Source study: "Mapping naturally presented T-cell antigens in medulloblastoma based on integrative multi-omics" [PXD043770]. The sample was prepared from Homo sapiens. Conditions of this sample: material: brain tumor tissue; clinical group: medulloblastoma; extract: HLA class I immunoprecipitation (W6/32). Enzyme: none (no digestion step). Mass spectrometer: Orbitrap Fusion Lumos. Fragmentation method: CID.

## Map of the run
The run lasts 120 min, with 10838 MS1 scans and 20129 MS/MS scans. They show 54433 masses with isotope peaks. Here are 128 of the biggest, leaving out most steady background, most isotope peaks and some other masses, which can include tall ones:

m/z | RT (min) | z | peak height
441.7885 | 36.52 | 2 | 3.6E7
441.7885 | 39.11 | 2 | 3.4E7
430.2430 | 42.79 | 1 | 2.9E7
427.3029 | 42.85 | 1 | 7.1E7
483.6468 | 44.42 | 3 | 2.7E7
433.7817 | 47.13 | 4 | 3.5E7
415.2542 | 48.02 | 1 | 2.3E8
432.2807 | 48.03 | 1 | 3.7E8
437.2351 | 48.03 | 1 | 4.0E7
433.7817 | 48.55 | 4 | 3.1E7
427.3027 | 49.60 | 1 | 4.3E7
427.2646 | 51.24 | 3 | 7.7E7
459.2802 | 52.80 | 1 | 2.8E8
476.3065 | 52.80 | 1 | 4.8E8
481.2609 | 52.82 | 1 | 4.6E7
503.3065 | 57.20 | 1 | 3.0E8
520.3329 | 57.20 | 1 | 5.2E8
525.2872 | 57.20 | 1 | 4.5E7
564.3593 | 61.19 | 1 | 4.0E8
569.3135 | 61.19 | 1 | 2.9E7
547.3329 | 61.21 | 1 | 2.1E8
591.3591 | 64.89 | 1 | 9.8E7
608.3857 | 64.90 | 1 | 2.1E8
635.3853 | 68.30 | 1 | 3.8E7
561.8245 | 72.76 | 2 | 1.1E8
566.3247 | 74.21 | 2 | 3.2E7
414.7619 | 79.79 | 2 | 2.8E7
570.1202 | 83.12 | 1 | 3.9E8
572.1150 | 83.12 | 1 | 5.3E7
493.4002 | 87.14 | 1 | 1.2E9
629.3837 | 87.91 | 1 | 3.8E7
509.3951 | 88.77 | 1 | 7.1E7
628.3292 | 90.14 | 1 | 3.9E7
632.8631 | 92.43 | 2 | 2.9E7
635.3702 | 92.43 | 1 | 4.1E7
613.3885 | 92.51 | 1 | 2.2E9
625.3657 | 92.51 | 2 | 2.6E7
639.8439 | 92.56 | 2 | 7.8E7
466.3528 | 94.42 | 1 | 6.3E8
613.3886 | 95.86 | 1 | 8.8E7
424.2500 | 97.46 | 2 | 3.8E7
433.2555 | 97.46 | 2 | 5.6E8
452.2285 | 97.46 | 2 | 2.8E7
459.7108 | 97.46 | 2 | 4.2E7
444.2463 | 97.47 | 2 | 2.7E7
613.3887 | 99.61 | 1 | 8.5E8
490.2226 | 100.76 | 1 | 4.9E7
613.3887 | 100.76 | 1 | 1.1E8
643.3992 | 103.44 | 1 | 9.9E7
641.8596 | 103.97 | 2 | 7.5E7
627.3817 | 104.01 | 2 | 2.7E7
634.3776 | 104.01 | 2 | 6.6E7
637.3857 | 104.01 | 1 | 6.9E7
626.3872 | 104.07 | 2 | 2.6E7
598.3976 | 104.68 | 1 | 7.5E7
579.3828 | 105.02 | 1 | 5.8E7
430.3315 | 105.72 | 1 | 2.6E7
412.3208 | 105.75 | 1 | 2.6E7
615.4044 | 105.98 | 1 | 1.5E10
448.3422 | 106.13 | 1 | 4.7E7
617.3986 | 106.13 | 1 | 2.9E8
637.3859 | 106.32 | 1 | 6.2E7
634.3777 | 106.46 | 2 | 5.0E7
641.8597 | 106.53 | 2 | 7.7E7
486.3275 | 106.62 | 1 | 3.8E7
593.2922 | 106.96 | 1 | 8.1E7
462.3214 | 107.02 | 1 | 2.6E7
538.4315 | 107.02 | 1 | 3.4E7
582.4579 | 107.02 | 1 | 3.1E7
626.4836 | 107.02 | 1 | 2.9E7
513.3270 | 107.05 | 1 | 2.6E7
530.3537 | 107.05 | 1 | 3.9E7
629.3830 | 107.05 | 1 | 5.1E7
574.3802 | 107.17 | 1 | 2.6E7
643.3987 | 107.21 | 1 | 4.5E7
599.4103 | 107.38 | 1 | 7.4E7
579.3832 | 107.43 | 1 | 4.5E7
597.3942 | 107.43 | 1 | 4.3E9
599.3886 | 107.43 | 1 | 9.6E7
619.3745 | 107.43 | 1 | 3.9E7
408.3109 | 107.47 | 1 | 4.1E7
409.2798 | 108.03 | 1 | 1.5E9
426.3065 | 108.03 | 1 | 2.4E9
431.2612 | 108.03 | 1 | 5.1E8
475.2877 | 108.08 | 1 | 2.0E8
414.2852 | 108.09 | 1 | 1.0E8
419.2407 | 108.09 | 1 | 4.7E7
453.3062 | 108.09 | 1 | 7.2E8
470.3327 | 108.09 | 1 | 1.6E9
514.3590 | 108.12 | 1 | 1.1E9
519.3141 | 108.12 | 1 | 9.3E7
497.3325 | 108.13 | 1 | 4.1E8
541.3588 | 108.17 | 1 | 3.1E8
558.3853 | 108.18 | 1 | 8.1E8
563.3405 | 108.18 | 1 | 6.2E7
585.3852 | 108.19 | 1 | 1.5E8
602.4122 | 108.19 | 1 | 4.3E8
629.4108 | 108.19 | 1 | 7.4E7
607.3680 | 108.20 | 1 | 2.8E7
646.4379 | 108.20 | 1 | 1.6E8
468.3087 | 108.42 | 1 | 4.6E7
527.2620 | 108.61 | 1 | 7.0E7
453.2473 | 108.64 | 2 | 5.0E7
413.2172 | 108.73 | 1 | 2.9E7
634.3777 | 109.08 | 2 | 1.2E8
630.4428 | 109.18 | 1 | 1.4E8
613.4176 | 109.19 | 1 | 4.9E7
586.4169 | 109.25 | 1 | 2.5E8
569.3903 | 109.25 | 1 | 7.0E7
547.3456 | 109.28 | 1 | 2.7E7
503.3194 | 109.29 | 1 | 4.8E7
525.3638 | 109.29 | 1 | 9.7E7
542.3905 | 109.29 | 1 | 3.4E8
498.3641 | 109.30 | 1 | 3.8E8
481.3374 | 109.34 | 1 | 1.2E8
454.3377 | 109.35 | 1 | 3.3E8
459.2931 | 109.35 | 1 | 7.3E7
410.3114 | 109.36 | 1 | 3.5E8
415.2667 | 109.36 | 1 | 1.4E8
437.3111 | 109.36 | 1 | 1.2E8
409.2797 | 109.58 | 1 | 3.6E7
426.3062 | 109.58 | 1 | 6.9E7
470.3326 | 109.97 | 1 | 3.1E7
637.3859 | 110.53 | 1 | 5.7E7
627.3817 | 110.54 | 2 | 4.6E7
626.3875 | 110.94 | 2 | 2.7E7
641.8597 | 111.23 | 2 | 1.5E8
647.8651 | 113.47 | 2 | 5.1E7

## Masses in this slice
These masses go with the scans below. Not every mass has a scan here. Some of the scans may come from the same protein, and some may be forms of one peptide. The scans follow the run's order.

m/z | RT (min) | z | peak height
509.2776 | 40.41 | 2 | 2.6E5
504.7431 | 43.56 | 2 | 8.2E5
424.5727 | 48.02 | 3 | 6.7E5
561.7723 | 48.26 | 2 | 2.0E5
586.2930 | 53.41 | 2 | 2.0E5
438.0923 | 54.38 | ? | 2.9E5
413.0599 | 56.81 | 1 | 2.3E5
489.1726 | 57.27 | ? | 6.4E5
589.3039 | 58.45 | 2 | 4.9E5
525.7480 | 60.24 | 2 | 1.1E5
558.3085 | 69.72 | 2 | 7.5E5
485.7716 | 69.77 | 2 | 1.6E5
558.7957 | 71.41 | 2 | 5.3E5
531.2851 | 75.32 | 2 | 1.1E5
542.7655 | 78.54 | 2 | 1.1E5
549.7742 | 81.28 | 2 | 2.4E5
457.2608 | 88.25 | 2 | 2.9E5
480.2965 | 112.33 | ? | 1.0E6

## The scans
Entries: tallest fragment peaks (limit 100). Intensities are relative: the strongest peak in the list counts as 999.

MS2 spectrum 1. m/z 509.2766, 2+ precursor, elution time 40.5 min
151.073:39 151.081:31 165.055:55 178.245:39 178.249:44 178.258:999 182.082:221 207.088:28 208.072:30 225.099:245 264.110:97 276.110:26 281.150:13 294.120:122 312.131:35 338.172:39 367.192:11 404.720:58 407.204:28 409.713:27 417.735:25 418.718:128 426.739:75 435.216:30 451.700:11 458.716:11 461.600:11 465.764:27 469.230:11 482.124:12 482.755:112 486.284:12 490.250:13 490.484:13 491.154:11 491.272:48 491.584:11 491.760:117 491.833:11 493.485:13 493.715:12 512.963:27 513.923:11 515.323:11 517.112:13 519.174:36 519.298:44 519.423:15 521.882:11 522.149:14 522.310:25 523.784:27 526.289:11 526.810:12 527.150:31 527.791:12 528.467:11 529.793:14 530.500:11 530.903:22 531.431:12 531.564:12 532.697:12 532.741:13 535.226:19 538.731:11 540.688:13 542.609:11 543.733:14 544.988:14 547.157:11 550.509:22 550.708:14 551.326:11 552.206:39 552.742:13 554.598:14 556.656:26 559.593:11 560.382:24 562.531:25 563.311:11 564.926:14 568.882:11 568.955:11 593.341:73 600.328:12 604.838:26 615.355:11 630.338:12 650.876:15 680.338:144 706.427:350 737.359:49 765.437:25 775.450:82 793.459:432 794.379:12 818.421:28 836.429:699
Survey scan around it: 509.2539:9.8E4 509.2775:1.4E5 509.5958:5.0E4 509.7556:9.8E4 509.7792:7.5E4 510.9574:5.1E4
Possible identities: {"SHSIARISF": "99%"}
Source protein: Peroxynitrite isomerase THAP4 (THAP4, Q8WY91)
Fragment ions: 207.088 [b2-H2O]; 225.099 [b2]; 294.120 [b3-H2O]; 312.131 [b3]; 407.204 [b4-H2O]; 417.735 [b8-H2O²⁺]; 426.739 [b8²⁺]; 465.764 [y8²⁺]; 522.310 [y4]; 593.341 [y5]; 706.427 [y6]; 765.437 [b7]; 775.450 [y7-H2O]; 793.459 [y7]

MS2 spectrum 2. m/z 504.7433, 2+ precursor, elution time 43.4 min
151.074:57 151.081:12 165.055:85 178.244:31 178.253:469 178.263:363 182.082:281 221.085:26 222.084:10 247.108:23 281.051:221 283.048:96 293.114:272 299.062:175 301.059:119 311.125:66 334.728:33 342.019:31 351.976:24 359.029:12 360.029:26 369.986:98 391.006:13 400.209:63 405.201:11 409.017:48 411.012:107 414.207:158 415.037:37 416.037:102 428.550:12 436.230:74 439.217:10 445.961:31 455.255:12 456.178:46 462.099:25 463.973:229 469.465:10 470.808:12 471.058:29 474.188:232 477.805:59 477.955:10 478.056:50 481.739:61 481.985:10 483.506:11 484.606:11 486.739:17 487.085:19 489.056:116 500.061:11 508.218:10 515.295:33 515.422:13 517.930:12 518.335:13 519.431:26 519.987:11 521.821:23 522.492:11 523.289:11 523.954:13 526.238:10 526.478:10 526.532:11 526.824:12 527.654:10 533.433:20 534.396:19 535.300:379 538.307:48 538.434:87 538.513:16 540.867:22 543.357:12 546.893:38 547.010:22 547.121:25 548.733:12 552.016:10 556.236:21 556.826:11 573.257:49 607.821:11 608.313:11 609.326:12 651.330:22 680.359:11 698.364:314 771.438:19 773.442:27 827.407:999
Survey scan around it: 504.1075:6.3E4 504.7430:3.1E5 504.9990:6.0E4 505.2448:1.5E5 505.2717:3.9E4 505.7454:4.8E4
Possible identities: {"GHAGLVYEY": "99%"}
Source protein: T-complex protein 1 subunit zeta (CCT6A, P40227) (or a close relative)
Fragment ions: 182.082 [y1]; 293.114 [y2-H2O]; 311.125 [y2]; 405.201 [b8-H2O²⁺]; 414.207 [b8²⁺]; 436.230 [b5]; 456.178 [y3-H2O]; 474.188 [y3]; 535.300 [b6]; 573.257 [y4]; 680.359 [b7-H2O]; 698.364 [b7]; 827.407 [b8]

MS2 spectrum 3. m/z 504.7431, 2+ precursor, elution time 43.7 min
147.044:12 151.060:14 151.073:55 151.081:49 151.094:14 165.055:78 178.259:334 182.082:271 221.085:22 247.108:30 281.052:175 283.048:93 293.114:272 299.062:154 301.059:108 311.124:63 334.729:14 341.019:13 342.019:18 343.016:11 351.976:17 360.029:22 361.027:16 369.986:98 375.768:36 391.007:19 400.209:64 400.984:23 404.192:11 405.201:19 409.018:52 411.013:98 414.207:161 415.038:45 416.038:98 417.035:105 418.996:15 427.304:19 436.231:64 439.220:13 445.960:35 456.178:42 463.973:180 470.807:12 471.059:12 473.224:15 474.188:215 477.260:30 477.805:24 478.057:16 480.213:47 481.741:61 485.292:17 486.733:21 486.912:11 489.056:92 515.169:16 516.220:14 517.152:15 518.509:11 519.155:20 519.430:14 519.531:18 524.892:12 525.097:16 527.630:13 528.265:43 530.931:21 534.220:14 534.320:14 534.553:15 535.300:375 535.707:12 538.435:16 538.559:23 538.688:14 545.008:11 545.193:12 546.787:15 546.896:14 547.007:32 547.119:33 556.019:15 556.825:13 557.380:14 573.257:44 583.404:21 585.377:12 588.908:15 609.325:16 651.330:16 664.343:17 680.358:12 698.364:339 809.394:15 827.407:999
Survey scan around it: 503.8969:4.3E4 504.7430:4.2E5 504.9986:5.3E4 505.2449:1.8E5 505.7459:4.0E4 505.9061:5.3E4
The same precursor as scan 2 and at about the same time. Recurring here: that scan's b6, b7, b8, b8²⁺, y1, y2, y3 and y4.
Possible identities: {"GHAGLVYEY": "99%"}
Source protein: T-complex protein 1 subunit zeta (CCT6A, P40227) (or a close relative)
Fragment ions: 182.082 [y1]; 293.114 [y2-H2O]; 311.124 [y2]; 405.201 [b8-H2O²⁺]; 414.207 [b8²⁺]; 436.231 [b5]; 456.178 [y3-H2O]; 474.188 [y3]; 535.300 [b6]; 573.257 [y4]; 680.358 [b7-H2O]; 698.364 [b7]; 809.394 [b8-H2O]; 827.407 [b8]

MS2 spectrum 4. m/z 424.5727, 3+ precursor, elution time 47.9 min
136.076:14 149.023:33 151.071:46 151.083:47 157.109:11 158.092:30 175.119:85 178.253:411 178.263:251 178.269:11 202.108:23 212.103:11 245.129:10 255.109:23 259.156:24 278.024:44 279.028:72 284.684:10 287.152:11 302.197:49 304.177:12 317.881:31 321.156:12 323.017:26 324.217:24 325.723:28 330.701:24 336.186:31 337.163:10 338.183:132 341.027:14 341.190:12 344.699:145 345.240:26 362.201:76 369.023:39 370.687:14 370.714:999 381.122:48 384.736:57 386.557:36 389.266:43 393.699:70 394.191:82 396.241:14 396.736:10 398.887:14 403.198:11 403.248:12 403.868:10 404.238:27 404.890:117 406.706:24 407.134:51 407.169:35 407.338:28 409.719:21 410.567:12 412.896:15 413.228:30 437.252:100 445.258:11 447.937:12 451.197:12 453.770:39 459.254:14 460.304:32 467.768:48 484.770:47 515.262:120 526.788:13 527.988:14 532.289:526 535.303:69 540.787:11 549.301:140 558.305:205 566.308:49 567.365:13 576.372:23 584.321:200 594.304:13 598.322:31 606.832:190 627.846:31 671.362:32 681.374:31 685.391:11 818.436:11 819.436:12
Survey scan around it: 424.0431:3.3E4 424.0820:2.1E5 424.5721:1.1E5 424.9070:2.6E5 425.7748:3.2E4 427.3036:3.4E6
Possible identities: {"RFLDRFVYR": "99%"}
Source protein: CCAAT/enhancer-binding protein zeta (CEBPZ, Q03701)
Fragment ions: 136.076 [Imm-Y]; 157.109 [y1-H2O]; 158.092 [y1-NH3]; 175.119 [y1]; 287.152 [b2-NH3]; 304.177 [b2]; 321.156 [y2-NH3]; 336.186 [b5-NH3²⁺]; 338.183 [y2]; 344.699 [b5²⁺]; 362.201 [y5-NH3²⁺]; 370.714 [y5²⁺]; 389.266 [a3]; 403.248 [int. RFV]; 409.719 [b6-NH3²⁺]; 437.252 [y3]; 459.254 [b7-NH3²⁺]; 467.768 [b7²⁺]; 484.770 [y7²⁺]; 515.262 [b4-NH3]; 532.289 [b4]; 540.787 [b8-NH3²⁺]; 549.301 [b8²⁺]; 558.305 [y8²⁺]; 566.308 [y4-H2O]; 584.321 [y4]; 671.362 [b5-NH3]; 818.436 [b6-NH3]

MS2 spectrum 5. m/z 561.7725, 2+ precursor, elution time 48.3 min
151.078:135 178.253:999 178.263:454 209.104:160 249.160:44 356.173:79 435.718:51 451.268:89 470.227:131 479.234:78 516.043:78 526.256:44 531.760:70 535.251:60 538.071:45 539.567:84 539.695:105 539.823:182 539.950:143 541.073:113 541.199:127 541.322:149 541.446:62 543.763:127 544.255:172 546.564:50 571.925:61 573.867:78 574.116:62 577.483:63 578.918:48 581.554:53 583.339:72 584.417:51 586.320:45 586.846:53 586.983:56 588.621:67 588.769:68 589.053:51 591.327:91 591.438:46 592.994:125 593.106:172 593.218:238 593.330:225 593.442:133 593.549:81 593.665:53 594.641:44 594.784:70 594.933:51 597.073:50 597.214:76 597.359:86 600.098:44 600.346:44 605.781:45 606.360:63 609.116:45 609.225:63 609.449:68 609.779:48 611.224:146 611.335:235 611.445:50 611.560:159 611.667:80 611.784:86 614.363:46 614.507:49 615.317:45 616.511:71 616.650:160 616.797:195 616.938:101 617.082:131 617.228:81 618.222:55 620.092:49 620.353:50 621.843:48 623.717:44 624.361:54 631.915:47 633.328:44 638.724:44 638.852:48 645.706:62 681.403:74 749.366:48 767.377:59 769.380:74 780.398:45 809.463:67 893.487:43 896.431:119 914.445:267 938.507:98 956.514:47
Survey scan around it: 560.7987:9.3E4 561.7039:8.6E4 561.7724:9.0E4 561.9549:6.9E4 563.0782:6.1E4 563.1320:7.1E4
Possible identities: {"AHFYLHTSF": "90%"}
Source protein: Carbohydrate sulfotransferase 12 (CHST12, Q9NRB3)
Fragment ions: 209.104 [b2]; 356.173 [b3]; 435.718 [b7²⁺]; 470.227 [b8-H2O²⁺]; 479.234 [b8²⁺]; 526.256 [y8²⁺]; 749.366 [y6-H2O]; 767.377 [y6]; 769.380 [b6]; 896.431 [y7-H2O]; 914.445 [y7]

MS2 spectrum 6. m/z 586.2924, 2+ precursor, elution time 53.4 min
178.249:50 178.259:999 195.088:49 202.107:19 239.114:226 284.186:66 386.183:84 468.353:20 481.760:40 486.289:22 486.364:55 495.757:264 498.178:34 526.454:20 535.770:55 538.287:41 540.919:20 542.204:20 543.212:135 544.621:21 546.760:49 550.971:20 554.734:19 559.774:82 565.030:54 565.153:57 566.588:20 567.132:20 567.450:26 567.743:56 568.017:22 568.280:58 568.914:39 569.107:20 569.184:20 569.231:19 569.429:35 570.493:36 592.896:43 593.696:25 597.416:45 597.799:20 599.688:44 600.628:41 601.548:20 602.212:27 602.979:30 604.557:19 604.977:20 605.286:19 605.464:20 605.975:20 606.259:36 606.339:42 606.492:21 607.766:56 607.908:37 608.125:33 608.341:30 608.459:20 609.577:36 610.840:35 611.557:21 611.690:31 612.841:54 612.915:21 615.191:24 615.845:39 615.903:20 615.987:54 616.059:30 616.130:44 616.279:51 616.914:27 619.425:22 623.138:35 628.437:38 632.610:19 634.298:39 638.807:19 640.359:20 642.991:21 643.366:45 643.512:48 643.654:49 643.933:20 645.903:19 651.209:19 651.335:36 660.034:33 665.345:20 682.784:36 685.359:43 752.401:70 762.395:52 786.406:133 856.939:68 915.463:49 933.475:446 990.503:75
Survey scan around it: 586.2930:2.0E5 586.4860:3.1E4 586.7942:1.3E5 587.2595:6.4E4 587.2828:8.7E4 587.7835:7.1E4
Possible identities: {"THFTFKDLY": "99%"}
Source protein: Guanine nucleotide-binding protein G(i) subunit alpha-3 (GNAI3, P08754)
Fragment ions: 239.114 [b2]; 386.183 [b3]; 495.757 [b8²⁺]; 535.770 [y8²⁺]; 538.287 [y4]; 634.298 [b5]; 685.359 [y5]; 762.395 [b6]; 786.406 [y6]; 915.463 [y7-H2O]; 933.475 [y7]; 990.503 [b8]

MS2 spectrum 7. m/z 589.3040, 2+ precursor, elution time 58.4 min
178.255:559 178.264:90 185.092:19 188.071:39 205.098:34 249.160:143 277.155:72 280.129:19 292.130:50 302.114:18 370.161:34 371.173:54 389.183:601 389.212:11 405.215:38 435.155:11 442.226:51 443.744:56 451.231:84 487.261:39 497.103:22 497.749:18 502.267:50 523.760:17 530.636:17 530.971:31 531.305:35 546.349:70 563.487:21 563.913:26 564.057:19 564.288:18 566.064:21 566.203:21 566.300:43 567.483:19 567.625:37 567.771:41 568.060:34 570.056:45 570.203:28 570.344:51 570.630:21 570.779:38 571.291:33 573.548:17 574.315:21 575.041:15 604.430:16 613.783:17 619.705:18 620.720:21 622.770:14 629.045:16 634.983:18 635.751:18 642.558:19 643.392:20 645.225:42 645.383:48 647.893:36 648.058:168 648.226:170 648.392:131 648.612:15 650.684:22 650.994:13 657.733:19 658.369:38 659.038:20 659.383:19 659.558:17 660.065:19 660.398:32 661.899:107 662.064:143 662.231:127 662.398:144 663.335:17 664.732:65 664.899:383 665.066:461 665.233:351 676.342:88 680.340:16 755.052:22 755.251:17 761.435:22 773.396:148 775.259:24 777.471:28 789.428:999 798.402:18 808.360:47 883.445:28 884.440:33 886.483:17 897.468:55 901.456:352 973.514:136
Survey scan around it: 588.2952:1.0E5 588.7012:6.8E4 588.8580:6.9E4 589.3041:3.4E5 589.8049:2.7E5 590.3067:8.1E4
Possible identities: {"YIQDRIPSW": "99%"}
Source protein: Laminin subunit beta-1 (LAMB1, P07942)
Fragment ions: 185.092 [int. PS]; 205.098 [y1]; 249.160 [a2]; 277.155 [b2]; 292.130 [y2]; 371.173 [y3-H2O]; 389.183 [y3]; 405.215 [b3]; 442.226 [y7-H2O²⁺]; 443.744 [b7²⁺]; 451.231 [y7²⁺]; 487.261 [b8²⁺]; 502.267 [y4]; 658.369 [y5]; 676.342 [b5]; 761.435 [a6]; 773.396 [y6]; 789.428 [b6]; 883.445 [y7-H2O]; 886.483 [b7]; 901.456 [y7]; 973.514 [b8]

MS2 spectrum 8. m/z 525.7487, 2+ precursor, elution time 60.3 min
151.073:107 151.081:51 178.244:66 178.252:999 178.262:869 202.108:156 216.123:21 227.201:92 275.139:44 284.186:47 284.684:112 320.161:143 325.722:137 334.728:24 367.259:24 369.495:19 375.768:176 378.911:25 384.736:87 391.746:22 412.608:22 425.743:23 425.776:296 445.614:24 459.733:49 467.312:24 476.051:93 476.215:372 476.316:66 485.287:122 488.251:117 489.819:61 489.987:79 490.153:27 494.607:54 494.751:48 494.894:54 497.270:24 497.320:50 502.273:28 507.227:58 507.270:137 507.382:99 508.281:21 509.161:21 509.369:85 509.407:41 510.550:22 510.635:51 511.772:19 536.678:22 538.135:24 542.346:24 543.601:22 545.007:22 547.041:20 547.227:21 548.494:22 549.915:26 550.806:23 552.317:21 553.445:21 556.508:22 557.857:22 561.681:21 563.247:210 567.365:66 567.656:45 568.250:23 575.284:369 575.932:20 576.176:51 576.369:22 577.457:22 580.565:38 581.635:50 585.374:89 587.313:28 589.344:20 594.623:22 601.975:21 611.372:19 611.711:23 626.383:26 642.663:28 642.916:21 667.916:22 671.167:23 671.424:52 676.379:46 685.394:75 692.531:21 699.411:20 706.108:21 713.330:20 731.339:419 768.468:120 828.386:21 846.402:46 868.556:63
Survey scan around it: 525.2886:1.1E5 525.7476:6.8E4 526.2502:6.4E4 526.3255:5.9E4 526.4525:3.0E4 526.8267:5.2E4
Possible identities: {"GVYPASPSSW": "90%"}
Source protein: Carnitine O-palmitoyltransferase 1, liver isoform (CPT1A, P50416)
Fragment ions: 320.161 [b3]; 476.215 [y4]; 488.251 [b5]; 563.247 [y5]; 575.284 [b6]; 713.330 [y7-H2O]; 731.339 [y7]; 828.386 [b9-H2O]; 846.402 [b9]

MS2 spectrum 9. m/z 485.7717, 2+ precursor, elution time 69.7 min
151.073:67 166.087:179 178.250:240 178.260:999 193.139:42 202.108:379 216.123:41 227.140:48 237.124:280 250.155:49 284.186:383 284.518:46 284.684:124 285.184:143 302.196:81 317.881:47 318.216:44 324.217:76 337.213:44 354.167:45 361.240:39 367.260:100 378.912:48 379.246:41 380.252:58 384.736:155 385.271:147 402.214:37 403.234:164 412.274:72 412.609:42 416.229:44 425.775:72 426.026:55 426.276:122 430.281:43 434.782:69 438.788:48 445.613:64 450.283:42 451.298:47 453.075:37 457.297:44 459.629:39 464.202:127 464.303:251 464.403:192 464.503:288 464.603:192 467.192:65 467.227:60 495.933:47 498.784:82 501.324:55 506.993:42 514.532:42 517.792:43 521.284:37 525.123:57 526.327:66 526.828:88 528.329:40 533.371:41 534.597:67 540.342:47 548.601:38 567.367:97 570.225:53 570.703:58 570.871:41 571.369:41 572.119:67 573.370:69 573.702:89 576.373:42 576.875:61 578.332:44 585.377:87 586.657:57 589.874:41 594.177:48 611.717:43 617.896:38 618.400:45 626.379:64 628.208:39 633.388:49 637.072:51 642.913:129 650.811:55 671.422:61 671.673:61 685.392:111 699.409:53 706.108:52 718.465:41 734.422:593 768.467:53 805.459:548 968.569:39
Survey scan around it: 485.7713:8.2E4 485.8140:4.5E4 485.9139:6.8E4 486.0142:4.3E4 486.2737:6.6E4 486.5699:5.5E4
Possible identities: {"VHIDLGVAF": "80%"}
Source protein: Serine-protein kinase ATM (ATM, Q13315), if the peptide is right
Fragment ions: 166.087 [y1]; 237.124 [y2]; 403.234 [b8²⁺]; 578.332 [b5]; 734.422 [b7]; 805.459 [b8]

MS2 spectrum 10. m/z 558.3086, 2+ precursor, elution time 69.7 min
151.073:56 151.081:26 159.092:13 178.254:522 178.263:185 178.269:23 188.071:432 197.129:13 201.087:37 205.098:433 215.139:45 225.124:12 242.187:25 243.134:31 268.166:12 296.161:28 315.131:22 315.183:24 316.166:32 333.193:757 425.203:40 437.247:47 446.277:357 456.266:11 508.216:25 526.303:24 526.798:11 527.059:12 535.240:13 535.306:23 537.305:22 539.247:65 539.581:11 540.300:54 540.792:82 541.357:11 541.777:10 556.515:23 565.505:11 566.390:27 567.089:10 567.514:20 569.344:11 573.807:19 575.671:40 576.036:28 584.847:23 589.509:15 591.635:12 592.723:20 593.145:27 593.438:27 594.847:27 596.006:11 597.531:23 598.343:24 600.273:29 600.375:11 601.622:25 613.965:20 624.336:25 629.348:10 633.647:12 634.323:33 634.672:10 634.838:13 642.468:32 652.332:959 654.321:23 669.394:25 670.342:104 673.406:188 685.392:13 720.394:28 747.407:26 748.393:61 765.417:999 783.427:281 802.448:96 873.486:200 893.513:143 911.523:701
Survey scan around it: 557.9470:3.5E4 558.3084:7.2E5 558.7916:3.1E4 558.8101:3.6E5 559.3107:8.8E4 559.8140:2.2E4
Possible identities: {"ELAENILKW": "99%"}
Source protein: HAUS augmin-like complex subunit 2 (HAUS2, Q9NVX0)
Fragment ions: 159.092 [Imm-W]; 201.087 [int. AE]; 205.098 [y1]; 215.139 [a2]; 225.124 [b2-H2O]; 242.187 [int. LK]; 243.134 [b2]; 296.161 [b3-H2O]; 315.131 [int. AEN]; 315.183 [y2-H2O]; 316.166 [y2-NH3]; 333.193 [y2]; 425.203 [b4-H2O]; 437.247 [y7²⁺]; 446.277 [y3]; 456.266 [b8²⁺]; 539.247 [b5-H2O]; 652.332 [b6-H2O]; 670.342 [b6]; 673.406 [y5]; 765.417 [b7-H2O]; 783.427 [b7]; 802.448 [y6]; 873.486 [y7]; 893.513 [b8-H2O]; 911.523 [b8]

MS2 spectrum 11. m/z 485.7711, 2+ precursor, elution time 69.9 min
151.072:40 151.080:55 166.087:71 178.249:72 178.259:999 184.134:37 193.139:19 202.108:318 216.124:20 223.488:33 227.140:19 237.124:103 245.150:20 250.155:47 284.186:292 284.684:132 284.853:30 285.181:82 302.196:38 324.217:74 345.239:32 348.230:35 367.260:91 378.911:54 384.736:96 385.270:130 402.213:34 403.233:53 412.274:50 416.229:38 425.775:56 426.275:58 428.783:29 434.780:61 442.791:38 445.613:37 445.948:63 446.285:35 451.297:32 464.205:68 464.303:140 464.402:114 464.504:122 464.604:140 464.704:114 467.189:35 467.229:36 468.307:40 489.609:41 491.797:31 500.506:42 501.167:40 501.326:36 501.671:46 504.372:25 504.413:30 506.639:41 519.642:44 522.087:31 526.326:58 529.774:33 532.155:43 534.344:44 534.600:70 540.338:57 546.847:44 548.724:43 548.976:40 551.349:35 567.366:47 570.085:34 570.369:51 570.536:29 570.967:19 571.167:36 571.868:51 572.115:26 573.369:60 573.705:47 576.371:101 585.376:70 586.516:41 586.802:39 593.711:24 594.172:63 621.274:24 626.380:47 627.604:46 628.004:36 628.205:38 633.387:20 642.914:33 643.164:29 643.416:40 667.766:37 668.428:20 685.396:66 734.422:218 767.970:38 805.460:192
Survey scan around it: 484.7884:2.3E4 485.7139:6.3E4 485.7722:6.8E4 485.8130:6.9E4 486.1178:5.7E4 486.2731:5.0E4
Possible identities: no reliable match

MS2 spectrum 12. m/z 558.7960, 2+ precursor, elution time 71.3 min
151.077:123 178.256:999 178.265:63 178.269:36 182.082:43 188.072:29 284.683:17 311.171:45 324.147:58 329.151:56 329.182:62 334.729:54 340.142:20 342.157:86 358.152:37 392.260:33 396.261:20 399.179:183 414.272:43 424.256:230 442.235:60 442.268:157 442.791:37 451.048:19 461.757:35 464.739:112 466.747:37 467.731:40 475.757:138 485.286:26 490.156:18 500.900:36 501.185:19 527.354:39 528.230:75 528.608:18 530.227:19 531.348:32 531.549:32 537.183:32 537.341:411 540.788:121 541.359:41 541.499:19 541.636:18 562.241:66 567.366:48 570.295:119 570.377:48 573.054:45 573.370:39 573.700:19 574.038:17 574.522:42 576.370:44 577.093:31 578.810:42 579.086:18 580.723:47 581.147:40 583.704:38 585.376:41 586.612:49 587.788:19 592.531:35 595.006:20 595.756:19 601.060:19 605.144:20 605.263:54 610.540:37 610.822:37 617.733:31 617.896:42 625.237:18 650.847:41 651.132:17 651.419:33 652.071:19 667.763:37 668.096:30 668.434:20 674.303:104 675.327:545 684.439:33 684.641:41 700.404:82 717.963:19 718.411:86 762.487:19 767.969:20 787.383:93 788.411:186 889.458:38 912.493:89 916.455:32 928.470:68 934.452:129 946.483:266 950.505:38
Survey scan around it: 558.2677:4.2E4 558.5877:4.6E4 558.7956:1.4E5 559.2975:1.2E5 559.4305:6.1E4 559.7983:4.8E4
Possible identities: {"GIGTLIYGHW": "99%"}
Source protein: NADH dehydrogenase [ubiquinone] 1 alpha subcomplex subunit 13 (NDUFA13, Q9P0J0)
Fragment ions: 311.171 [b4-H2O]; 324.147 [y2-H2O]; 329.182 [b4]; 342.157 [y2]; 358.152 [int. YGH]; 399.179 [y3]; 414.272 [a5]; 424.256 [b5-H2O]; 442.268 [b5]; 464.739 [y8-H2O²⁺]; 537.341 [b6-H2O]; 562.241 [y4]; 675.327 [y5]; 700.404 [b7-H2O]; 718.411 [b7]; 788.411 [y6]; 889.458 [y7]; 912.493 [b9]; 928.470 [y8-H2O]; 946.483 [y8]

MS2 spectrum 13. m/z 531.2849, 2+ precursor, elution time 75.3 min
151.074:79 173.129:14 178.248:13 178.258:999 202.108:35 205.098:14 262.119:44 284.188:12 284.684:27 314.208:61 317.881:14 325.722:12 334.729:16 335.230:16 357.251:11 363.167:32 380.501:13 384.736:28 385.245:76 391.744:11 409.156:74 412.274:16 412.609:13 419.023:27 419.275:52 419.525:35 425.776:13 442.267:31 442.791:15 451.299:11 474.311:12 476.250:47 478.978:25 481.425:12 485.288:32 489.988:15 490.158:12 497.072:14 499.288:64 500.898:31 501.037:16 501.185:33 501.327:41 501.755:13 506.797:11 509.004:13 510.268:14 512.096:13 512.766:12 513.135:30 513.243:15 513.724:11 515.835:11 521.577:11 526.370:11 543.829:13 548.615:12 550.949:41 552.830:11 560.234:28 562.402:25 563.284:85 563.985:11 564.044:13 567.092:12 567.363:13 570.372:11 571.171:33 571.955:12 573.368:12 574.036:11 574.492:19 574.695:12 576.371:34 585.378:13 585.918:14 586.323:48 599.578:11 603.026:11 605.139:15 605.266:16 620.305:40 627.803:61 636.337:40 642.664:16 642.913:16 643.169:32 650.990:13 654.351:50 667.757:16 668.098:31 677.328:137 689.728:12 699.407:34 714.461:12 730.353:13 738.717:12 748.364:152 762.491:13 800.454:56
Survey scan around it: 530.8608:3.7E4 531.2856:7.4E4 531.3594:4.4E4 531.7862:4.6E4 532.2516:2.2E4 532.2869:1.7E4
Possible identities: {"SIIAGGSLTGW": "99%"}
Source protein: Ral GTPase-activating protein subunit alpha-2 (RALGAPA2, Q2PPJ7)
Fragment ions: 173.129 [a2]; 205.098 [y1]; 262.119 [y2]; 314.208 [b3]; 357.251 [a4]; 363.167 [y3]; 385.245 [b4]; 442.267 [b5]; 476.250 [y4]; 499.288 [b6]; 563.284 [y5]; 586.323 [b7]; 620.305 [y6]; 677.328 [y7]; 699.407 [b8]; 730.353 [y8-H2O]; 748.364 [y8]; 800.454 [b9]

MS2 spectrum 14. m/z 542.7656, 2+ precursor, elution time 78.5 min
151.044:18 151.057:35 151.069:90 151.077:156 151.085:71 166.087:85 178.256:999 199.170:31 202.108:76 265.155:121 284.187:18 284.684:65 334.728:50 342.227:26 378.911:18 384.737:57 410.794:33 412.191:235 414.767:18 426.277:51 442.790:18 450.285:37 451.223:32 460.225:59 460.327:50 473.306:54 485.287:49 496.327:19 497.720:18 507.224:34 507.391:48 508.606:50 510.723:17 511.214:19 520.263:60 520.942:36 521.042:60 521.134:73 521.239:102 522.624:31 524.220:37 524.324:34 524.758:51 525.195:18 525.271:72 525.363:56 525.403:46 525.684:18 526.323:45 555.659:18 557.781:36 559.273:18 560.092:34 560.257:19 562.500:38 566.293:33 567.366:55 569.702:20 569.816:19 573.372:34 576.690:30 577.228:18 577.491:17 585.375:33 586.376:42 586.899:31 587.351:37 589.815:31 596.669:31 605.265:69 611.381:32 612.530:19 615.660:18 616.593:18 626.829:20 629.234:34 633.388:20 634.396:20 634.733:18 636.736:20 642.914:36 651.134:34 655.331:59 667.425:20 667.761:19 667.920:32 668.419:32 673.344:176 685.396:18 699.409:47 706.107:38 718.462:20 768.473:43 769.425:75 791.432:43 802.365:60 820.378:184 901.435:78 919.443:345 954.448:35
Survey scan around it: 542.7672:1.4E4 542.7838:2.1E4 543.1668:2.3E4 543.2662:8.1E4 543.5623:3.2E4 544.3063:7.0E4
Possible identities: {"ELTDTIM(ox)VF": "99%"}
Source protein: FACT complex subunit SPT16 (SUPT16H, Q9Y5B9)
Fragment ions: 166.087 [y1]; 265.155 [y2]; 412.191 [y3]; 525.271 [y4]; 560.257 [b5]; 655.331 [b6-H2O]; 673.344 [b6]; 802.365 [b7-H2O]; 820.378 [b7]; 901.435 [b8-H2O]; 919.443 [b8]

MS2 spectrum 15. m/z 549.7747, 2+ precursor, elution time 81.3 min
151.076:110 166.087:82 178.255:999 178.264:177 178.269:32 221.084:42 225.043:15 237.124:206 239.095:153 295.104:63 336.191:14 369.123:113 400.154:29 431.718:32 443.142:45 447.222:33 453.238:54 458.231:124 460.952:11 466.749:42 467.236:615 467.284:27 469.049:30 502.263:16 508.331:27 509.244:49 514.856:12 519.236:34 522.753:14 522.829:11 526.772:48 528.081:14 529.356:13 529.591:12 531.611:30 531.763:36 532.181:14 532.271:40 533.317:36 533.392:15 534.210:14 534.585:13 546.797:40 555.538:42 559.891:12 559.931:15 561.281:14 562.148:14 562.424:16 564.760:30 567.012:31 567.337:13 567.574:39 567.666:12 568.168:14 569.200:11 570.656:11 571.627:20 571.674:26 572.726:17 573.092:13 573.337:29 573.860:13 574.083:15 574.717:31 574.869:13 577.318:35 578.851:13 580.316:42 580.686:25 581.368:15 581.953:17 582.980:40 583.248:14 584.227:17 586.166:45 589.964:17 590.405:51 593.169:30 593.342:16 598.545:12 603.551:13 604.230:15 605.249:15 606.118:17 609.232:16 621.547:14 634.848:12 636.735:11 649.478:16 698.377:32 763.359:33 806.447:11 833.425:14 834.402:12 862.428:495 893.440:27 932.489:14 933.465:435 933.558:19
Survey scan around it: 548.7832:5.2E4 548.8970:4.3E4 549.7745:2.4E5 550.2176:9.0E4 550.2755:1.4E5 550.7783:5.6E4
Possible identities: {"FHSFPFVAF": "95%"}
Source protein: Carnitine O-palmitoyltransferase 1, liver isoform (CPT1A, P50416)
Fragment ions: 166.087 [y1]; 237.124 [y2]; 336.191 [y3]; 431.718 [b7²⁺]; 458.231 [b8-H2O²⁺]; 467.236 [b8²⁺]; 519.236 [b4]; 580.316 [y5]; 763.359 [b6]; 862.428 [b7]; 933.465 [b8]

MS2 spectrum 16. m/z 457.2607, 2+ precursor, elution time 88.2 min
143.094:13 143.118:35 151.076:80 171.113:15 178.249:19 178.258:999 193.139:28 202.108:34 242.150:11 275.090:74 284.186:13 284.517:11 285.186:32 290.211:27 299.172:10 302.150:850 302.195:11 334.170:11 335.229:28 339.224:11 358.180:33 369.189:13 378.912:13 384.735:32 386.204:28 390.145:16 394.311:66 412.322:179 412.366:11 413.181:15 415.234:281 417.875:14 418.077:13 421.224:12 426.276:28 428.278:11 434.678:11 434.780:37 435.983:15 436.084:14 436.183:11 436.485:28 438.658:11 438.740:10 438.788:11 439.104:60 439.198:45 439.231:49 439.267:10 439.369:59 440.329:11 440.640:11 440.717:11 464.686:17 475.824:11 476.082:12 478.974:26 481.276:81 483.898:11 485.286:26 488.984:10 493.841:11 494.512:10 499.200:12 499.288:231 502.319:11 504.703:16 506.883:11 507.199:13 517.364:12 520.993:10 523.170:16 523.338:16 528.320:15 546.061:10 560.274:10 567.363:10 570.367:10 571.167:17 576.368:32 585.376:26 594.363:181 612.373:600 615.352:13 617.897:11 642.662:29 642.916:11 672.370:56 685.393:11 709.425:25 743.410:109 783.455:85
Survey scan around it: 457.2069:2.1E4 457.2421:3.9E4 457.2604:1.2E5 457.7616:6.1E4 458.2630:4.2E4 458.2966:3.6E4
Possible identities: {"AVALKEPW": "45%"}
Source protein: Phosphatidylinositol 4-kinase beta (PI4KB, Q9UBF8), if the peptide is right
Fragment ions: 143.118 [a2]; 171.113 [b2]; 242.150 [b3]; 302.150 [y2]; 413.181 [y3-H2O]; 594.363 [b6-H2O]; 612.373 [b6]; 672.370 [y5]; 709.425 [b7]; 743.410 [y6]

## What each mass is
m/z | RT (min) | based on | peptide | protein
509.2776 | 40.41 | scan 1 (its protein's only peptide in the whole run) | SHSIARISF | THAP4 (rests on one peptide)
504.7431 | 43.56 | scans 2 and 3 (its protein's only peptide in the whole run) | GHAGLVYEY | CCT6A (or a close relative) (rests on one peptide)
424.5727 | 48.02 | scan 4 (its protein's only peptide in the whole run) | RFLDRFVYR | CEBPZ (rests on one peptide)
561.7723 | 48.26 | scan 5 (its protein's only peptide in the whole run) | AHFYLHTSF | CHST12 (rests on one peptide)
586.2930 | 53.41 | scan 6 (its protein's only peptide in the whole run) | THFTFKDLY | GNAI3 (rests on one peptide)
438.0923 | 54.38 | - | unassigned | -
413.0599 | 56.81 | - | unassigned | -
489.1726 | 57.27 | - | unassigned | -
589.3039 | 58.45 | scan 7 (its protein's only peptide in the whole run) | YIQDRIPSW | LAMB1 (rests on one peptide)
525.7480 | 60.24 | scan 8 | GVYPASPSSW | CPT1A
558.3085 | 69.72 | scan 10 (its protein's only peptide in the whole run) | ELAENILKW | HAUS2 (rests on one peptide)
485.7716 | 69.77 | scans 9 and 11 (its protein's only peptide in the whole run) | VHIDLGVAF (uncertain) | ATM, if the peptide is right (rests on one peptide)
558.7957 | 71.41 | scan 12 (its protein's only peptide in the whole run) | GIGTLIYGHW | NDUFA13 (rests on one peptide)
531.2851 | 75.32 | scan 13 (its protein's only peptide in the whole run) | SIIAGGSLTGW | RALGAPA2 (rests on one peptide)
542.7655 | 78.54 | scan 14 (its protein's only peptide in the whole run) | ELTDTIM(ox)VF | SUPT16H (rests on one peptide)
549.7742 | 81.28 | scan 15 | FHSFPFVAF | CPT1A
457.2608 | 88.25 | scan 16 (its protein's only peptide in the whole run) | AVALKEPW (only a guess) | PI4KB, if the peptide is right (rests on one peptide)
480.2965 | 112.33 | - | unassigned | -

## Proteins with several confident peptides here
- Scans 8 and 15: 2 peptides of Carnitine O-palmitoyltransferase 1, liver isoform (CPT1A, P50416). These scans cover residues 53-62 and 546-554 of its 773 residues.